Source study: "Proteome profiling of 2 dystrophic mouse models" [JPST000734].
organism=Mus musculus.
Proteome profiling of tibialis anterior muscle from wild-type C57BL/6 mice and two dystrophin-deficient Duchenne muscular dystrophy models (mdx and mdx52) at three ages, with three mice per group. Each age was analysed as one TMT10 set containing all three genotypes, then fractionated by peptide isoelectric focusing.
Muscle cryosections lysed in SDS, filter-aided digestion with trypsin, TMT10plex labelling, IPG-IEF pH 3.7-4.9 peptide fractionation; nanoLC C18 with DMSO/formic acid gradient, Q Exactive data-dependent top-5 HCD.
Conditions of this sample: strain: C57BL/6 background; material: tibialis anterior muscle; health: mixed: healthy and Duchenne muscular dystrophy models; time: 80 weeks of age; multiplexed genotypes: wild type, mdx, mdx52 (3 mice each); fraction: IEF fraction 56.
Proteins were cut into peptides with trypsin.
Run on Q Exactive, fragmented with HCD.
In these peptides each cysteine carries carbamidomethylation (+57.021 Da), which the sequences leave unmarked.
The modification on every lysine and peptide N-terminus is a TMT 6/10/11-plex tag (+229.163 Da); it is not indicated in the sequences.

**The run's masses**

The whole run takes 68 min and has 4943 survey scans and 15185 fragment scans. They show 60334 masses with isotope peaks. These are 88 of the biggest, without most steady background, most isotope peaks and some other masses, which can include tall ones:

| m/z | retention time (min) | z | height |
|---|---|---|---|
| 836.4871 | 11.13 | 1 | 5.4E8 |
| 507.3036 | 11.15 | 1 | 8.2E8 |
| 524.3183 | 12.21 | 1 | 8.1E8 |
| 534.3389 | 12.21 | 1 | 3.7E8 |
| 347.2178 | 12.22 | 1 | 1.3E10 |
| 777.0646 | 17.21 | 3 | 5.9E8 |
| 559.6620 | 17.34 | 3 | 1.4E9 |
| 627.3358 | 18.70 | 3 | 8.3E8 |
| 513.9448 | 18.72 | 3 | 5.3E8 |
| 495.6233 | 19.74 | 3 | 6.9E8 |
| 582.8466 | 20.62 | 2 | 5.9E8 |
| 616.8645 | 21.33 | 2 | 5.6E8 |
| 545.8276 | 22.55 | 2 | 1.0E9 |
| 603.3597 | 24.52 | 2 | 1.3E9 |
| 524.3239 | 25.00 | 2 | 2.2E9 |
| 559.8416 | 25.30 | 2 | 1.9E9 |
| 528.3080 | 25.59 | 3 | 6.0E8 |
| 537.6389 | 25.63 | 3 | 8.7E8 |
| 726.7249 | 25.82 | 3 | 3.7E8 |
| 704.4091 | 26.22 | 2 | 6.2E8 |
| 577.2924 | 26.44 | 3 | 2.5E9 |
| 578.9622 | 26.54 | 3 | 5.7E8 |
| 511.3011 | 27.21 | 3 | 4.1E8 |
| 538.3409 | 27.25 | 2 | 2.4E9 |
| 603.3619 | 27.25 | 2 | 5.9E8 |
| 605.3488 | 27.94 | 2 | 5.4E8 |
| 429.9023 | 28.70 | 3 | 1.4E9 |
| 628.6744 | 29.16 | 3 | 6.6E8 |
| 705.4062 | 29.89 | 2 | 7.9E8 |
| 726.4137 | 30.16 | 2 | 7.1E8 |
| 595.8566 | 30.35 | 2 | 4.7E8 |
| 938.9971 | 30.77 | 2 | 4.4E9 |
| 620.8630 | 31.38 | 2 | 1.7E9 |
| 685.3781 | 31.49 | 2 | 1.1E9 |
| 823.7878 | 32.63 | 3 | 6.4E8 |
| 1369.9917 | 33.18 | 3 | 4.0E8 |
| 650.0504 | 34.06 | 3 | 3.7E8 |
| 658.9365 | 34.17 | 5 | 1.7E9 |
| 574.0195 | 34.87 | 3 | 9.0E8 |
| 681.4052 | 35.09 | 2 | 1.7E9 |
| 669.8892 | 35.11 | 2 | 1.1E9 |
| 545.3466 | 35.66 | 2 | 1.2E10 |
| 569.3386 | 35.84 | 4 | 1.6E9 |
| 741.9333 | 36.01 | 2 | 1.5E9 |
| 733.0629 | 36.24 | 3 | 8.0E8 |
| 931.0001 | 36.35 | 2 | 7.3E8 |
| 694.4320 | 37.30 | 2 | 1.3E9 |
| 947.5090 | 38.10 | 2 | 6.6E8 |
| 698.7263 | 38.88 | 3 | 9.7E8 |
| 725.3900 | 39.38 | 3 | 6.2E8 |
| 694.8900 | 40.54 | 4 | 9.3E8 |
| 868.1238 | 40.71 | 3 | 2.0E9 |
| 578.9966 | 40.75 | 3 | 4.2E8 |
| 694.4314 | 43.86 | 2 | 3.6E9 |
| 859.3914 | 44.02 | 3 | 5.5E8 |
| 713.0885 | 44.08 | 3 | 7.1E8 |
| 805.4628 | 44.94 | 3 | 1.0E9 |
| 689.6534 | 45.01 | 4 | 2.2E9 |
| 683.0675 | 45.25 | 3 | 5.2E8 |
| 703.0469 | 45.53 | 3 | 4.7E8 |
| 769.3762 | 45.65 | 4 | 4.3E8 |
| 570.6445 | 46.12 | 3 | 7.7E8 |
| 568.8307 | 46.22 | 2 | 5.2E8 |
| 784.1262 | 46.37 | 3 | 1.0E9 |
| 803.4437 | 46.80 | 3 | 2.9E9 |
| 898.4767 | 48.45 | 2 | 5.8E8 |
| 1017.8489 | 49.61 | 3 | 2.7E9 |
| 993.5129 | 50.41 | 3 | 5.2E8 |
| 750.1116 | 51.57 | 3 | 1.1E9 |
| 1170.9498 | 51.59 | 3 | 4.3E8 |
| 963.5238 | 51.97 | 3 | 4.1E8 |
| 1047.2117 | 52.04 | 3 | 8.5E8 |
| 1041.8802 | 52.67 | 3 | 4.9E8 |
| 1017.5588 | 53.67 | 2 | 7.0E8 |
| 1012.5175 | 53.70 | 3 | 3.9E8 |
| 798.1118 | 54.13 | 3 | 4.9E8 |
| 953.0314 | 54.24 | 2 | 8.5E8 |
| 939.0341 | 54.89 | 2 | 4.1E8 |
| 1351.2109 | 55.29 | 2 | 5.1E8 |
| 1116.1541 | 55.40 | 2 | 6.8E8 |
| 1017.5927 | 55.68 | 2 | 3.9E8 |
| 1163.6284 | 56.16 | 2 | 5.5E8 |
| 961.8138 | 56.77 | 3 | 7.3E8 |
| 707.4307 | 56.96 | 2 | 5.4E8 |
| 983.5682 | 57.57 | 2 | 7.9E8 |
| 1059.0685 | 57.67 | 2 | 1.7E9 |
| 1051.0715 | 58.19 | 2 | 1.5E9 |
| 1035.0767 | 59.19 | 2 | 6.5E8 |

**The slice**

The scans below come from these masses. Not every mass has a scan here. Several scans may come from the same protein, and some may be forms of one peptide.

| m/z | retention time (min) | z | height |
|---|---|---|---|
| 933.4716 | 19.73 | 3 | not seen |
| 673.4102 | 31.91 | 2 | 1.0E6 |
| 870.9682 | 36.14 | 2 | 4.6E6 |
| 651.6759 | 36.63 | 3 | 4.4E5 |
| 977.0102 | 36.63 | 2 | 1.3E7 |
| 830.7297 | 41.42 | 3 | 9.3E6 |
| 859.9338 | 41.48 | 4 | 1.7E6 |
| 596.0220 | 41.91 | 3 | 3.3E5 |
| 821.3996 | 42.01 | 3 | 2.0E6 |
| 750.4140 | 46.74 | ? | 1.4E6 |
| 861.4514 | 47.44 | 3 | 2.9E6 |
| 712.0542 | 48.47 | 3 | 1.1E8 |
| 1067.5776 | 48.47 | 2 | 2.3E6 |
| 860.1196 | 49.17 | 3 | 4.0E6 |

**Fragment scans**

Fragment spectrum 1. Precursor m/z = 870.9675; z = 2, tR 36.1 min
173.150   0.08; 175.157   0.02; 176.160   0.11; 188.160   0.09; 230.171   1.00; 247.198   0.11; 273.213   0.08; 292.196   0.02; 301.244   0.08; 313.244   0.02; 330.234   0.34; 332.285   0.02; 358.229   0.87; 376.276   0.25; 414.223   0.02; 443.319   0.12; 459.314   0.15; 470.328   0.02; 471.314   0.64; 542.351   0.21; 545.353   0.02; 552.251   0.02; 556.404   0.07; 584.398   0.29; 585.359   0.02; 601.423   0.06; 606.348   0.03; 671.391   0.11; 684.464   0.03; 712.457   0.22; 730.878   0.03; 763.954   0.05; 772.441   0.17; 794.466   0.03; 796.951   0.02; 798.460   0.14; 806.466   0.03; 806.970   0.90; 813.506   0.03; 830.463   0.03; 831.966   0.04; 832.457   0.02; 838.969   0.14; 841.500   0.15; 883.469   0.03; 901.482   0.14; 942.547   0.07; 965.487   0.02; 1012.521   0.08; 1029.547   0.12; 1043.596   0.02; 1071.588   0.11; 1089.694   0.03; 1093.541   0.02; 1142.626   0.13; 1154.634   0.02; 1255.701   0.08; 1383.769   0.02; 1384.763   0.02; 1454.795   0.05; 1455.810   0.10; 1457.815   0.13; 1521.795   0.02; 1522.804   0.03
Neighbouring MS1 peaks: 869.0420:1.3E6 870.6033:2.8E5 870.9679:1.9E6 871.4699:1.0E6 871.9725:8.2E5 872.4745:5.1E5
Suggested sequence: QLLQETEM[Oxidation]M[Oxidation]K (99%)
From: Melanoma inhibitory activity protein 2 (Mia2, Q91ZV0)
Fragment matches: {"376.276": "y1+", "358.229": "b1+", "471.314": "b2+", "584.398": "b3+", "712.457": "b4+", "841.500": "b5+", "942.547": "b6+", "1071.588": "b7+", "459.314": "y2-CH4SO+", "606.348": "y3-CH4SO+", "965.487": "y6-CH4SO+", "1093.541": "y7-CH4SO+", "1154.634": "b8-CH4SO+", "330.234": "a1+", "443.319": "a2+", "556.404": "a3+", "684.464": "a4+", "813.506": "a5+", "1043.596": "a7+", "838.969": "p-CH4SO++", "230.171": "tag ion"}

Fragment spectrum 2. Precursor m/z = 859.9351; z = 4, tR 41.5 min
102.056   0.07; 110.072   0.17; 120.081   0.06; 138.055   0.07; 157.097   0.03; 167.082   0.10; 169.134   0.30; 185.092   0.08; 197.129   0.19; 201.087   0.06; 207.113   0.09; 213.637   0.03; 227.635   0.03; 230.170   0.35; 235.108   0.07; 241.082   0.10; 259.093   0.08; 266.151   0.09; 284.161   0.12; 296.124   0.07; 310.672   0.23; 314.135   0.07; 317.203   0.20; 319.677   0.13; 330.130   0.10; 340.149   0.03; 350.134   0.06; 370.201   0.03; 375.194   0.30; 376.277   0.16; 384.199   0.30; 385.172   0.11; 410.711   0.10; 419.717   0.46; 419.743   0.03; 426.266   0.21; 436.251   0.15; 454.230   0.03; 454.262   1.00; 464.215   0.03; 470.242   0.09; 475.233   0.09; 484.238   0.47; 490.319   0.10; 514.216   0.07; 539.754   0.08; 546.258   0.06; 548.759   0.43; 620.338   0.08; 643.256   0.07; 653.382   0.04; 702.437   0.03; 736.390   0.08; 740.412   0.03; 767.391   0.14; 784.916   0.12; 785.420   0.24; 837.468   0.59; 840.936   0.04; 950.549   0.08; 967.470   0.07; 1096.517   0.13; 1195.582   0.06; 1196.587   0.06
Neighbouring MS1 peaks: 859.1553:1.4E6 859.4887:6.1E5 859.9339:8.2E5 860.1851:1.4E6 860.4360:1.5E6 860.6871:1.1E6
Suggested sequence: SHPSEAEEVPVSFDQPPEGTHLPSYNK (99%)
From: CapZ-interacting protein (Rcsd1, Q3UZA1)
Fragment matches: {"376.277": "y1+", "490.319": "y2+", "653.382": "y3+", "740.412": "y4+", "837.468": "y5+", "950.549": "y6+", "736.390": "y11++", "784.916": "y12++", "317.203": "b1+", "454.262": "b2+", "227.635": "b2++", "319.677": "b4++", "767.391": "b5+", "384.199": "b5++", "419.717": "b6++", "967.470": "b7+", "484.238": "b7++", "1096.517": "b8+", "548.759": "b8++", "1195.582": "b9+", "436.251": "b2-H2O+", "620.338": "b4-H2O+", "310.672": "b4-H2O++", "375.194": "b5-H2O++", "410.711": "b6-H2O++", "475.233": "b7-H2O++", "539.754": "b8-H2O++", "426.266": "a2+", "157.097": "int(PS-CO)", "167.082": "int(PS-H2O)", "169.134": "int(VP-CO)", "185.092": "int(PS)", "197.129": "int(VP)", "201.087": "int(EA)", "207.113": "int(SF-CO)", "235.108": "int(SF)", "241.082": "int(EE-H2O)", "259.093": "int(EE)", "266.151": "int(PVS-H2O)", "284.161": "int(PVS)", "296.124": "int(PSE-H2O)", "314.135": "int(PSE)", "330.130": "int(EAE)", "350.134": "int(SFD)", "385.172": "int(PSEA)", "514.216": "int(PSEAE)", "546.258": "int(PVSFD)", "643.256": "int(PSEAEE)", "102.056": "Imm-E", "110.072": "Imm-H", "120.081": "Imm-F", "230.170": "tag ion", "1196.587": "b9+ iso1"}

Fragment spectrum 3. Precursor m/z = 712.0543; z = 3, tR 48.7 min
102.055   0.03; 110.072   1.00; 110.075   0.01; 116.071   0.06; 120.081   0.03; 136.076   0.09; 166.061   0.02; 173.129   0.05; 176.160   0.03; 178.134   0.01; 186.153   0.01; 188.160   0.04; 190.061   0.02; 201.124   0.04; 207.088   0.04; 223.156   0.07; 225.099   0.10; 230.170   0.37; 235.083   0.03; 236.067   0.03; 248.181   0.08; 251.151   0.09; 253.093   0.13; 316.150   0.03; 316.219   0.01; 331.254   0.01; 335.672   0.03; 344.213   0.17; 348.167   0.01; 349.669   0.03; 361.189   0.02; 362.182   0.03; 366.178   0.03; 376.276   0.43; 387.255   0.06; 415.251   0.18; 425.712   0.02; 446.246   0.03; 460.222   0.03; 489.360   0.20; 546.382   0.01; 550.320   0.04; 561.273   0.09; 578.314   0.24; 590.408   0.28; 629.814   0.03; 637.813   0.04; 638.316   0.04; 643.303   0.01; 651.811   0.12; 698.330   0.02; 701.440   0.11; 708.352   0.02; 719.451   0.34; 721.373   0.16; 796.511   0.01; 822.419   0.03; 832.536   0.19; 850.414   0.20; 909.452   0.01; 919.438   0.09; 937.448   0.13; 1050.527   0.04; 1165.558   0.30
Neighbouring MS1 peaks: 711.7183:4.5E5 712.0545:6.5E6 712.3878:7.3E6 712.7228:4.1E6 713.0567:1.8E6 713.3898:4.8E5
Suggested sequence: NAYE[Methyl]ESLDHLETLK (90%)
From: Myosin-1 (Myh1, Q5SX40)
Fragment matches: {"376.276": "y1+", "489.360": "y2+", "590.408": "y3+", "719.451": "y4+", "832.536": "y5+", "344.213": "b1+", "415.251": "b2+", "578.314": "b3+", "721.373": "b4+", "850.414": "b5+", "937.448": "b6+", "1050.527": "b7+", "1165.558": "b8+", "651.811": "b9++", "708.352": "b10++", "701.440": "y4-H2O+", "919.438": "b6-H2O+", "643.303": "b9-NH3++", "316.219": "a1+", "387.255": "a2+", "550.320": "a3+", "822.419": "a5+", "909.452": "a6+", "173.129": "int(SL-CO)", "201.124": "int(SL)", "223.156": "int(HL-CO)", "225.099": "int(DH-CO)", "251.151": "int(HL)", "253.093": "int(DH)", "316.150": "int(SLD)", "366.178": "int(LDH)", "102.055": "Imm-E", "110.072": "Imm-H", "136.076": "Imm-Y", "230.170": "tag ion"}

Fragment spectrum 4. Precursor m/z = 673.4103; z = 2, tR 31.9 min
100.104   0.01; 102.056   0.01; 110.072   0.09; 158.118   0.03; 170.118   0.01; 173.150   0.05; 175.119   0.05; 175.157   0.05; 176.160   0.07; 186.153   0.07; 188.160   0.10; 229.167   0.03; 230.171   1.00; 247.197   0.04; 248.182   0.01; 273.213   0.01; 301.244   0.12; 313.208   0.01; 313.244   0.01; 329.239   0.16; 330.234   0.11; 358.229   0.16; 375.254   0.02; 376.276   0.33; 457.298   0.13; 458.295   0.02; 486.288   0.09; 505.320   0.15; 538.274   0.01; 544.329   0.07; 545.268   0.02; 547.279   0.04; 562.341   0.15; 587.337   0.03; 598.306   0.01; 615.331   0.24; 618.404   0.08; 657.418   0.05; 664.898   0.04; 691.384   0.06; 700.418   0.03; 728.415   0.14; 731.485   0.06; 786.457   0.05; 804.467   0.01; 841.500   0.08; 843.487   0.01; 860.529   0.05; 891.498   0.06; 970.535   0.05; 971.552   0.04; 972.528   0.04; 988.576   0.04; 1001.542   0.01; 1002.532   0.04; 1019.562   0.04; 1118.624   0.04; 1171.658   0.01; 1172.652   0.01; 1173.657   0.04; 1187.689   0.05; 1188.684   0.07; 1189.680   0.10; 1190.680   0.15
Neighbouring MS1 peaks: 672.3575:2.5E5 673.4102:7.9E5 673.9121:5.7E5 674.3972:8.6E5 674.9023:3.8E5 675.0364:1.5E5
Suggested sequence: QQELIEK (35%) or QQEILEK (30%) or QQELLEK (30%)
Mass alone cannot separate the I and L versions.
From: PSME3-interacting protein (Psme3ip1, Q91WE2) (or a close relative)
Fragment matches (best match): {"376.276": "y1+", "505.320": "y2+", "618.404": "y3+", "731.485": "y4+", "860.529": "y5+", "358.229": "b1+", "486.288": "b2+", "615.331": "b3+", "728.415": "b4+", "841.500": "b5+", "970.535": "b6+", "598.306": "b3-NH3+", "330.234": "a1+", "458.295": "a2+", "587.337": "a3+", "700.418": "a4+", "664.898": "p-NH3++", "102.056": "Imm-E", "230.171": "tag ion"}
Probable second peptide in the scan: VQSLEGEK/2 at m/z 674.40, with b2+ 457.298, b3+ 544.329, y3+ 562.341, b4+ 657.418, y4+ 691.384, b5+ 786.457, y5+ 804.467, y6+ 891.498, b7+ 972.528, y7+ 1019.562

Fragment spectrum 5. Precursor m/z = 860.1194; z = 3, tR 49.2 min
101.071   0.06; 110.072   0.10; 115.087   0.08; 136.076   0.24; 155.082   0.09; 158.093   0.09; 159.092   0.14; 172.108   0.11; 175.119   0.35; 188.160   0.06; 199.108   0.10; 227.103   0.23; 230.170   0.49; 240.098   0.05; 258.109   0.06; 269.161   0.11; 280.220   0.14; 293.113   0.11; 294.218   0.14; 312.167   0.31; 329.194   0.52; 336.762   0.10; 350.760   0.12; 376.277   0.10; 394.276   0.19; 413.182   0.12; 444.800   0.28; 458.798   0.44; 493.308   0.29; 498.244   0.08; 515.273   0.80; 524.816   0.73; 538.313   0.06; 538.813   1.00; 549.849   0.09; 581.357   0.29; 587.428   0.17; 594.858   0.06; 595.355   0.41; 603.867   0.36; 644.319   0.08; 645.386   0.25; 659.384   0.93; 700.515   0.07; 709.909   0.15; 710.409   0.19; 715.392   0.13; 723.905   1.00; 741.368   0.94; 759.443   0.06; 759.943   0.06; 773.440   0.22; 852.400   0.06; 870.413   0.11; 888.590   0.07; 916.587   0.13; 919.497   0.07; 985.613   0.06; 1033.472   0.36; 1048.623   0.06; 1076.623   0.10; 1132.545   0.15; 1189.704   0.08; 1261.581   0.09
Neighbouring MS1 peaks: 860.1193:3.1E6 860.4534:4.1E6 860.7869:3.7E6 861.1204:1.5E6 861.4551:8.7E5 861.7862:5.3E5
Suggested sequence: KLSECLQEVYEPEWPGR (99%)
From: Myc box-dependent-interacting protein 1 (Bin1, O08539)
Fragment matches: {"175.119": "y1+", "329.194": "y3+", "515.273": "y4+", "644.319": "y5+", "741.368": "y6+", "870.413": "y7+", "1033.472": "y8+", "1132.545": "y9+", "1261.581": "y10+", "587.428": "b1+", "294.218": "b1++", "700.515": "b2+", "350.760": "b2++", "394.276": "b3++", "916.587": "b4+", "458.798": "b4++", "1076.623": "b5+", "538.813": "b5++", "1189.704": "b6+", "595.355": "b6++", "659.384": "b7++", "723.905": "b8++", "773.440": "b9++", "919.497": "b11++", "158.093": "y1-NH3+", "312.167": "y3-NH3+", "498.244": "y4-NH3+", "852.400": "y7-H2O+", "715.392": "b8-NH3++", "888.590": "a4+", "1048.623": "a5+", "155.082": "int(PG)", "199.108": "int(EP-CO)", "227.103": "int(EP)", "240.098": "int(QE-H2O)", "258.109": "int(QE)", "293.113": "int(YE)", "413.182": "int(PEW)", "101.071": "Imm-Q", "136.076": "Imm-Y", "159.092": "Imm-W", "230.170": "tag ion"}

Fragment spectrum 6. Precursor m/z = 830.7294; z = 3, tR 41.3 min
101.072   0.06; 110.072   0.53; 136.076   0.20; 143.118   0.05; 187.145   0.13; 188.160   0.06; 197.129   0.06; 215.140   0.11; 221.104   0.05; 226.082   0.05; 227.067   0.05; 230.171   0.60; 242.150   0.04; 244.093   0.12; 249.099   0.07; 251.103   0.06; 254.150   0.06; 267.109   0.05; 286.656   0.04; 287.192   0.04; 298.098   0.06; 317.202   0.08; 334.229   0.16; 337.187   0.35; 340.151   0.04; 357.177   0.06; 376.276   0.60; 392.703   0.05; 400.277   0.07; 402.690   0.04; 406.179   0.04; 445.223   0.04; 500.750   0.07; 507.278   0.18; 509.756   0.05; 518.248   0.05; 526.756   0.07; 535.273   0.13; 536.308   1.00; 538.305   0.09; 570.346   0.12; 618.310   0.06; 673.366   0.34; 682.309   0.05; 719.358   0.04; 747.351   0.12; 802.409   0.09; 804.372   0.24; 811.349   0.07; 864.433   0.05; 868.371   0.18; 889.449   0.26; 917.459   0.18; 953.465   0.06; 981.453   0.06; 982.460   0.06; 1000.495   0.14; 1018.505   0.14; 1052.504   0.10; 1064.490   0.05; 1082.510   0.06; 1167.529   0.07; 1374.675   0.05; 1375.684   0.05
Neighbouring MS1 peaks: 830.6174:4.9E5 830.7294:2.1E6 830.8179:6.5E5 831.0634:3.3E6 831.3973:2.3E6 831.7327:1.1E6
Suggested sequence: SW[Dioxidation]M[Oxidation]EGLTLQDYSEHCK (90%)
From: 26S proteasome non-ATPase regulatory subunit 14 (Psmd14, O35593)
Fragment matches: {"376.276": "y1+", "536.308": "y2+", "673.366": "y3+", "337.187": "y3++", "802.409": "y4+", "889.449": "y5+", "445.223": "y5++", "1052.504": "y6+", "526.756": "y6++", "1167.529": "y7+", "317.202": "b1+", "535.273": "b2+", "682.309": "b3+", "811.349": "b4+", "868.371": "b5+", "981.453": "b6+", "1082.510": "b7+", "392.703": "y4-H2O++", "518.248": "y6-NH3++", "618.310": "b3-CH4SO+", "747.351": "b4-CH4SO+", "804.372": "b5-CH4SO+", "917.459": "b6-CH4SO+", "1018.505": "b7-CH4SO+", "1064.490": "b7-H2O+", "1374.675": "b10-CH4SO+", "507.278": "a2+", "953.465": "a6+", "187.145": "int(LT-CO)", "197.129": "int(LT-H2O)", "215.140": "int(LT)", "242.150": "int(LQ)", "244.093": "int(QD)", "249.099": "int(EH-H2O)", "251.103": "int(YS)", "267.109": "int(EH)", "298.098": "int(HC)", "357.177": "int(LQD)", "101.072": "Imm-Q", "110.072": "Imm-H", "136.076": "Imm-Y", "230.171": "tag ion", "982.460": "b6+ iso1", "1375.684": "b10-CH4SO+ iso1"}

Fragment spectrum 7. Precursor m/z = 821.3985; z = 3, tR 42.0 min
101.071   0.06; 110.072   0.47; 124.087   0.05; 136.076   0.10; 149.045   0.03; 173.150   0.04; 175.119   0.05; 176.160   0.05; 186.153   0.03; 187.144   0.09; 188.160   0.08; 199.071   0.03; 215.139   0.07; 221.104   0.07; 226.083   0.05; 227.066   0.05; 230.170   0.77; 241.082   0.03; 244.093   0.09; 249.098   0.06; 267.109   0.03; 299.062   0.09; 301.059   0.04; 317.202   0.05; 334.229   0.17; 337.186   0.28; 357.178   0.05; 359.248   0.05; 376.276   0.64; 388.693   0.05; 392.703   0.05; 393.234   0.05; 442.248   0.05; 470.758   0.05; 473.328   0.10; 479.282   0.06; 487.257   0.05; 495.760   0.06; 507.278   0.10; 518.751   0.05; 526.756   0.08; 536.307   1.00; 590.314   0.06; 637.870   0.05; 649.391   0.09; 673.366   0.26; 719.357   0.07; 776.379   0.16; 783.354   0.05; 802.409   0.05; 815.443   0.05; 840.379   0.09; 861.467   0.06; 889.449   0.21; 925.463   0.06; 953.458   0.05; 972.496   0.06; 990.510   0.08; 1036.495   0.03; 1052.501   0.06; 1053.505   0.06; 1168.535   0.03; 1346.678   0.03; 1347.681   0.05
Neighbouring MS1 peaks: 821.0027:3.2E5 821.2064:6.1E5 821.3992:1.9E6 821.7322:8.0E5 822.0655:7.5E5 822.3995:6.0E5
Against scan 6, the neutral mass is about 27.99 Da lighter. Recurring here: scan 6's y1+, y2+, y3+, y3++, y4+, y5+, y6+ and y6++. Moved by the same mass: that scan's b2+ to 507.278, b4+ to 783.354, b5+ to 840.379, b6+ to 953.458.
Suggested sequence: SW[Trp->Kynurenin]M[Oxidation]EGLTLQDYSEHCK (90%)
From: 26S proteasome non-ATPase regulatory subunit 14 (Psmd14, O35593)
Fragment matches: {"376.276": "y1+", "536.307": "y2+", "673.366": "y3+", "337.186": "y3++", "802.409": "y4+", "889.449": "y5+", "1052.501": "y6+", "526.756": "y6++", "317.202": "b1+", "507.278": "b2+", "783.354": "b4+", "840.379": "b5+", "953.458": "b6+", "359.248": "y1-NH3+", "392.703": "y4-H2O++", "590.314": "b3-CH4SO+", "719.357": "b4-CH4SO+", "776.379": "b5-CH4SO+", "990.510": "b7-CH4SO+", "1036.495": "b7-H2O+", "1346.678": "b10-CH4SO+", "479.282": "a2+", "925.463": "a6+", "187.144": "int(LT-CO)", "215.139": "int(LT)", "244.093": "int(QD)", "249.098": "int(EH-H2O)", "267.109": "int(EH)", "357.178": "int(LQD)", "101.071": "Imm-Q", "110.072": "Imm-H", "136.076": "Imm-Y", "230.170": "tag ion", "1053.505": "y6+ iso1"}

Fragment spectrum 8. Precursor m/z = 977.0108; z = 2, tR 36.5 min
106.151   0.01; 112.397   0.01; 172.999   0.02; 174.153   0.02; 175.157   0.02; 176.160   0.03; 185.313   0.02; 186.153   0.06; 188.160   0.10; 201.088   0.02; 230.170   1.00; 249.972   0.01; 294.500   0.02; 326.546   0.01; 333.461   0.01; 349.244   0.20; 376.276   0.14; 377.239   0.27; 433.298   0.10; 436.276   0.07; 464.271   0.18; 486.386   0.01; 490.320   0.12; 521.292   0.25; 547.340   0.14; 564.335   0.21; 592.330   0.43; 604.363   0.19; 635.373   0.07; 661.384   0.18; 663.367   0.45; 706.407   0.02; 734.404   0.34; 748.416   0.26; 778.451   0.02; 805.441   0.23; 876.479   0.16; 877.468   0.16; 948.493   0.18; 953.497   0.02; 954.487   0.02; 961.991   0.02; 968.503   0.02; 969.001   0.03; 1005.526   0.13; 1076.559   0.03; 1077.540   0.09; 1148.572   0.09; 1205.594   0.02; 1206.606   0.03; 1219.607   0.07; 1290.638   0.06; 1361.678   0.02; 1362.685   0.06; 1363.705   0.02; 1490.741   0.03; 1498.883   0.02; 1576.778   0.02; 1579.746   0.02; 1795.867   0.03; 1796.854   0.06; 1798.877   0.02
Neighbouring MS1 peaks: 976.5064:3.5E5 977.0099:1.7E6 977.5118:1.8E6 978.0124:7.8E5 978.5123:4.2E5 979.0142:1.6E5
Suggested sequence: FSGAAAAAEAESGGGGGK (99%)
From: Myosin-1 (Myh1, Q5SX40)
Fragment matches: {"376.276": "y1+", "433.298": "y2+", "490.320": "y3+", "547.340": "y4+", "604.363": "y5+", "661.384": "y6+", "748.416": "y7+", "948.493": "y9+", "1077.540": "y10+", "1148.572": "y11+", "1219.607": "y12+", "1361.678": "y14+", "1576.778": "y17+", "377.239": "b1+", "464.271": "b2+", "521.292": "b3+", "592.330": "b4+", "663.367": "b5+", "734.404": "b6+", "805.441": "b7+", "876.479": "b8+", "1005.526": "b9+", "1076.559": "b10+", "1205.594": "b11+", "349.244": "a1+", "436.276": "a2+", "564.335": "a4+", "635.373": "a5+", "706.407": "a6+", "968.503": "p-NH3++", "201.088": "int(AE)", "230.170": "tag ion", "969.001": "p-NH3++ iso1", "1206.606": "b11+ iso1"}

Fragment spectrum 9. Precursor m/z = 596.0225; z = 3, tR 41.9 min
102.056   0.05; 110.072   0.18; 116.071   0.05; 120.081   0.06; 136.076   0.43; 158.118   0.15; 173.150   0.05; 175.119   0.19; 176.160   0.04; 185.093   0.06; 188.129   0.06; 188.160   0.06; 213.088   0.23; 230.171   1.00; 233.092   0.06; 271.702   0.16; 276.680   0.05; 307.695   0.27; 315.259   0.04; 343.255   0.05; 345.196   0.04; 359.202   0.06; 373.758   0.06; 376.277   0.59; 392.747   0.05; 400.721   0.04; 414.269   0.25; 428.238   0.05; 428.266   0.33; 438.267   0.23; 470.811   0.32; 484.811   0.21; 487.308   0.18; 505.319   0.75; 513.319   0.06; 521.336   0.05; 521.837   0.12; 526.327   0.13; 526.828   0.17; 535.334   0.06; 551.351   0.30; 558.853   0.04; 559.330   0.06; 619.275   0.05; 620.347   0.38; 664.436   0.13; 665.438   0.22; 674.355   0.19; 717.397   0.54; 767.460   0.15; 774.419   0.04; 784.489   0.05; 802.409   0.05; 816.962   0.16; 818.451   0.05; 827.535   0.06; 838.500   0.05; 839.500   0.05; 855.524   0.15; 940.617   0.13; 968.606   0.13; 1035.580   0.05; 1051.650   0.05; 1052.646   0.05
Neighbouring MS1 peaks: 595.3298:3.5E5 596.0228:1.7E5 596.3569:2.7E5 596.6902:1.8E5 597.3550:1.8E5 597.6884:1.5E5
Suggested sequence: LRDLGALTPDEK (99%)
From: Putative ATP-dependent RNA helicase DHX57 (Dhx57, Q6P5D3)
Fragment matches: {"376.277": "y1+", "505.319": "y2+", "620.347": "y3+", "717.397": "y4+", "359.202": "y4++", "818.451": "y5+", "343.255": "b1+", "307.695": "b3++", "784.489": "b5+", "392.747": "b5++", "855.524": "b6+", "428.266": "b6++", "968.606": "b7+", "484.811": "b7++", "535.334": "b8++", "487.308": "y2-H2O+", "400.721": "y5-H2O++", "767.460": "b5-NH3+", "838.500": "b6-NH3+", "1051.650": "b8-H2O+", "526.327": "b8-H2O++", "315.259": "a1+", "827.535": "a6+", "940.617": "a7+", "185.093": "int(PD-CO)", "213.088": "int(PD)", "102.056": "Imm-E", "230.171": "tag ion", "526.828": "b8-H2O++ iso1", "1052.646": "b8-H2O+ iso1"}

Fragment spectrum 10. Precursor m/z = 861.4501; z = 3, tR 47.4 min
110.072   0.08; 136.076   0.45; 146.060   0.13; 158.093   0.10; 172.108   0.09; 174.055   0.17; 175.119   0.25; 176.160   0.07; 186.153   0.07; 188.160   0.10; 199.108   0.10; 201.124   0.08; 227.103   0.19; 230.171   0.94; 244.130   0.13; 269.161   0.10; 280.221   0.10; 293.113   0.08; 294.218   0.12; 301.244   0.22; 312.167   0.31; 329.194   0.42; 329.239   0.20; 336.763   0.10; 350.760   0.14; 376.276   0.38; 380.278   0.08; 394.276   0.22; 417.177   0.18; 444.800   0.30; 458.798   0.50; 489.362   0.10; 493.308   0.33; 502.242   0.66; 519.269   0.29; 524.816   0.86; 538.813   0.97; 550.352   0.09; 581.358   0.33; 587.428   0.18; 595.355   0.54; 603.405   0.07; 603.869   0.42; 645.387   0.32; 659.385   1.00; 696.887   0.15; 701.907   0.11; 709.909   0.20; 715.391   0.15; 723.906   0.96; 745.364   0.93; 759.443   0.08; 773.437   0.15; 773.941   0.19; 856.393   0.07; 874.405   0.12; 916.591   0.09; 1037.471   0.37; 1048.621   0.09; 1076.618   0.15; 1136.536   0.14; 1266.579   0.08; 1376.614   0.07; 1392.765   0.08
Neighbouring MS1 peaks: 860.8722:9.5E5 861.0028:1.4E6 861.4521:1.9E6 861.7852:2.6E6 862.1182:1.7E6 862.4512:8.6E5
Against scan 5, the neutral mass is about 3.99 Da heavier. Recurring here: that scan's b5+, b5++, b6++, b7++, b8++, b9++, y1+ and y3+. Moved by the same mass: scan 5's y4+ to 519.269, y6+ to 745.364, y7+ to 874.405, y8+ to 1037.471, y9+ to 1136.536.
Suggested sequence: KLSECLQEVYEPEW[Trp->Kynurenin]PGR (90%)
From: Myc box-dependent-interacting protein 1 (Bin1, O08539)
Fragment matches: {"175.119": "y1+", "329.194": "y3+", "519.269": "y4+", "745.364": "y6+", "874.405": "y7+", "1037.471": "y8+", "1136.536": "y9+", "587.428": "b1+", "294.218": "b1++", "350.760": "b2++", "394.276": "b3++", "916.591": "b4+", "458.798": "b4++", "1076.618": "b5+", "538.813": "b5++", "595.355": "b6++", "659.385": "b7++", "723.906": "b8++", "773.437": "b9++", "158.093": "y1-NH3+", "312.167": "y3-NH3+", "502.242": "y4-NH3+", "856.393": "y7-H2O+", "1376.614": "y11-NH3+", "715.391": "b8-NH3++", "1048.621": "a5+", "199.108": "int(EP-CO)", "201.124": "int(LS)", "227.103": "int(EP)", "293.113": "int(YE)", "417.177": "int(PEW[Trp->Kynurenin])", "136.076": "Imm-Y", "230.171": "tag ion", "773.941": "b9++ iso1"}

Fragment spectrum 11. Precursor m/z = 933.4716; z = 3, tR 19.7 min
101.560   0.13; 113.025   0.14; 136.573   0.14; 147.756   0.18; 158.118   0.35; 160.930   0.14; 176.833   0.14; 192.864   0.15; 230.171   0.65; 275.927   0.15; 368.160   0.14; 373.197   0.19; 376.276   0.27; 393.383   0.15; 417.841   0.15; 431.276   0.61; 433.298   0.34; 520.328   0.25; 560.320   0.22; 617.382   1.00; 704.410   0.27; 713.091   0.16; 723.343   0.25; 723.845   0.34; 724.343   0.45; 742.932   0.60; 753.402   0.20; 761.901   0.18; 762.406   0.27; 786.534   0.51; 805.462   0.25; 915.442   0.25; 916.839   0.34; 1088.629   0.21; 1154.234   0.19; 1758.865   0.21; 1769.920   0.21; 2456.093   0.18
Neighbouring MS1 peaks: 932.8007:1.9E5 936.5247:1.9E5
Suggested sequence: no confident match

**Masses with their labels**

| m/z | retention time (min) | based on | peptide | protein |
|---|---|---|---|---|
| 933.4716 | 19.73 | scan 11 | unknown | - |
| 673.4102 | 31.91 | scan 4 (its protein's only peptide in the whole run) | QQELIEK (I or L uncertain) | Psme3ip1 (or a close relative) (rests on one peptide) |
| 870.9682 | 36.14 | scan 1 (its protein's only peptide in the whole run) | QLLQETEM[Oxidation]M[Oxidation]K | Mia2 (rests on one peptide) |
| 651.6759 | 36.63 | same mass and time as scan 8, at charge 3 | FSGAAAAAEAESGGGGGK | Myh1 |
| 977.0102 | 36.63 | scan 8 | FSGAAAAAEAESGGGGGK | Myh1 |
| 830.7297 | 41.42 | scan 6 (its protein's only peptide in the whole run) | SW[Dioxidation]M[Oxidation]EGLTLQDYSEHCK | Psmd14 (rests on one peptide) |
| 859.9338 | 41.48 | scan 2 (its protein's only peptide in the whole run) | SHPSEAEEVPVSFDQPPEGTHLPSYNK | Rcsd1 (rests on one peptide) |
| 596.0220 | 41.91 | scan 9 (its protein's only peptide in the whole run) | LRDLGALTPDEK | Dhx57 (rests on one peptide) |
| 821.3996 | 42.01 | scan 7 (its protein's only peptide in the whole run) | SW[Trp->Kynurenin]M[Oxidation]EGLTLQDYSEHCK | Psmd14 (rests on one peptide) |
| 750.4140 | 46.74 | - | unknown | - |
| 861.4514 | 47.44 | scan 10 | KLSECLQEVYEPEW[Trp->Kynurenin]PGR | Bin1 |
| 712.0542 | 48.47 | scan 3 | NAYE[Methyl]ESLDHLETLK | Myh1 |
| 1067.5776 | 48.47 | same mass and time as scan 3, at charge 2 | NAYE[Methyl]ESLDHLETLK | Myh1 |
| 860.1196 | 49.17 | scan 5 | KLSECLQEVYEPEWPGR | Bin1 |

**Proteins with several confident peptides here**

- Scans 3 and 8: 2 peptides of Myosin-1 (Myh1, Q5SX40). These scans cover residues 624-641 and 1493-1506 of its 1942 residues.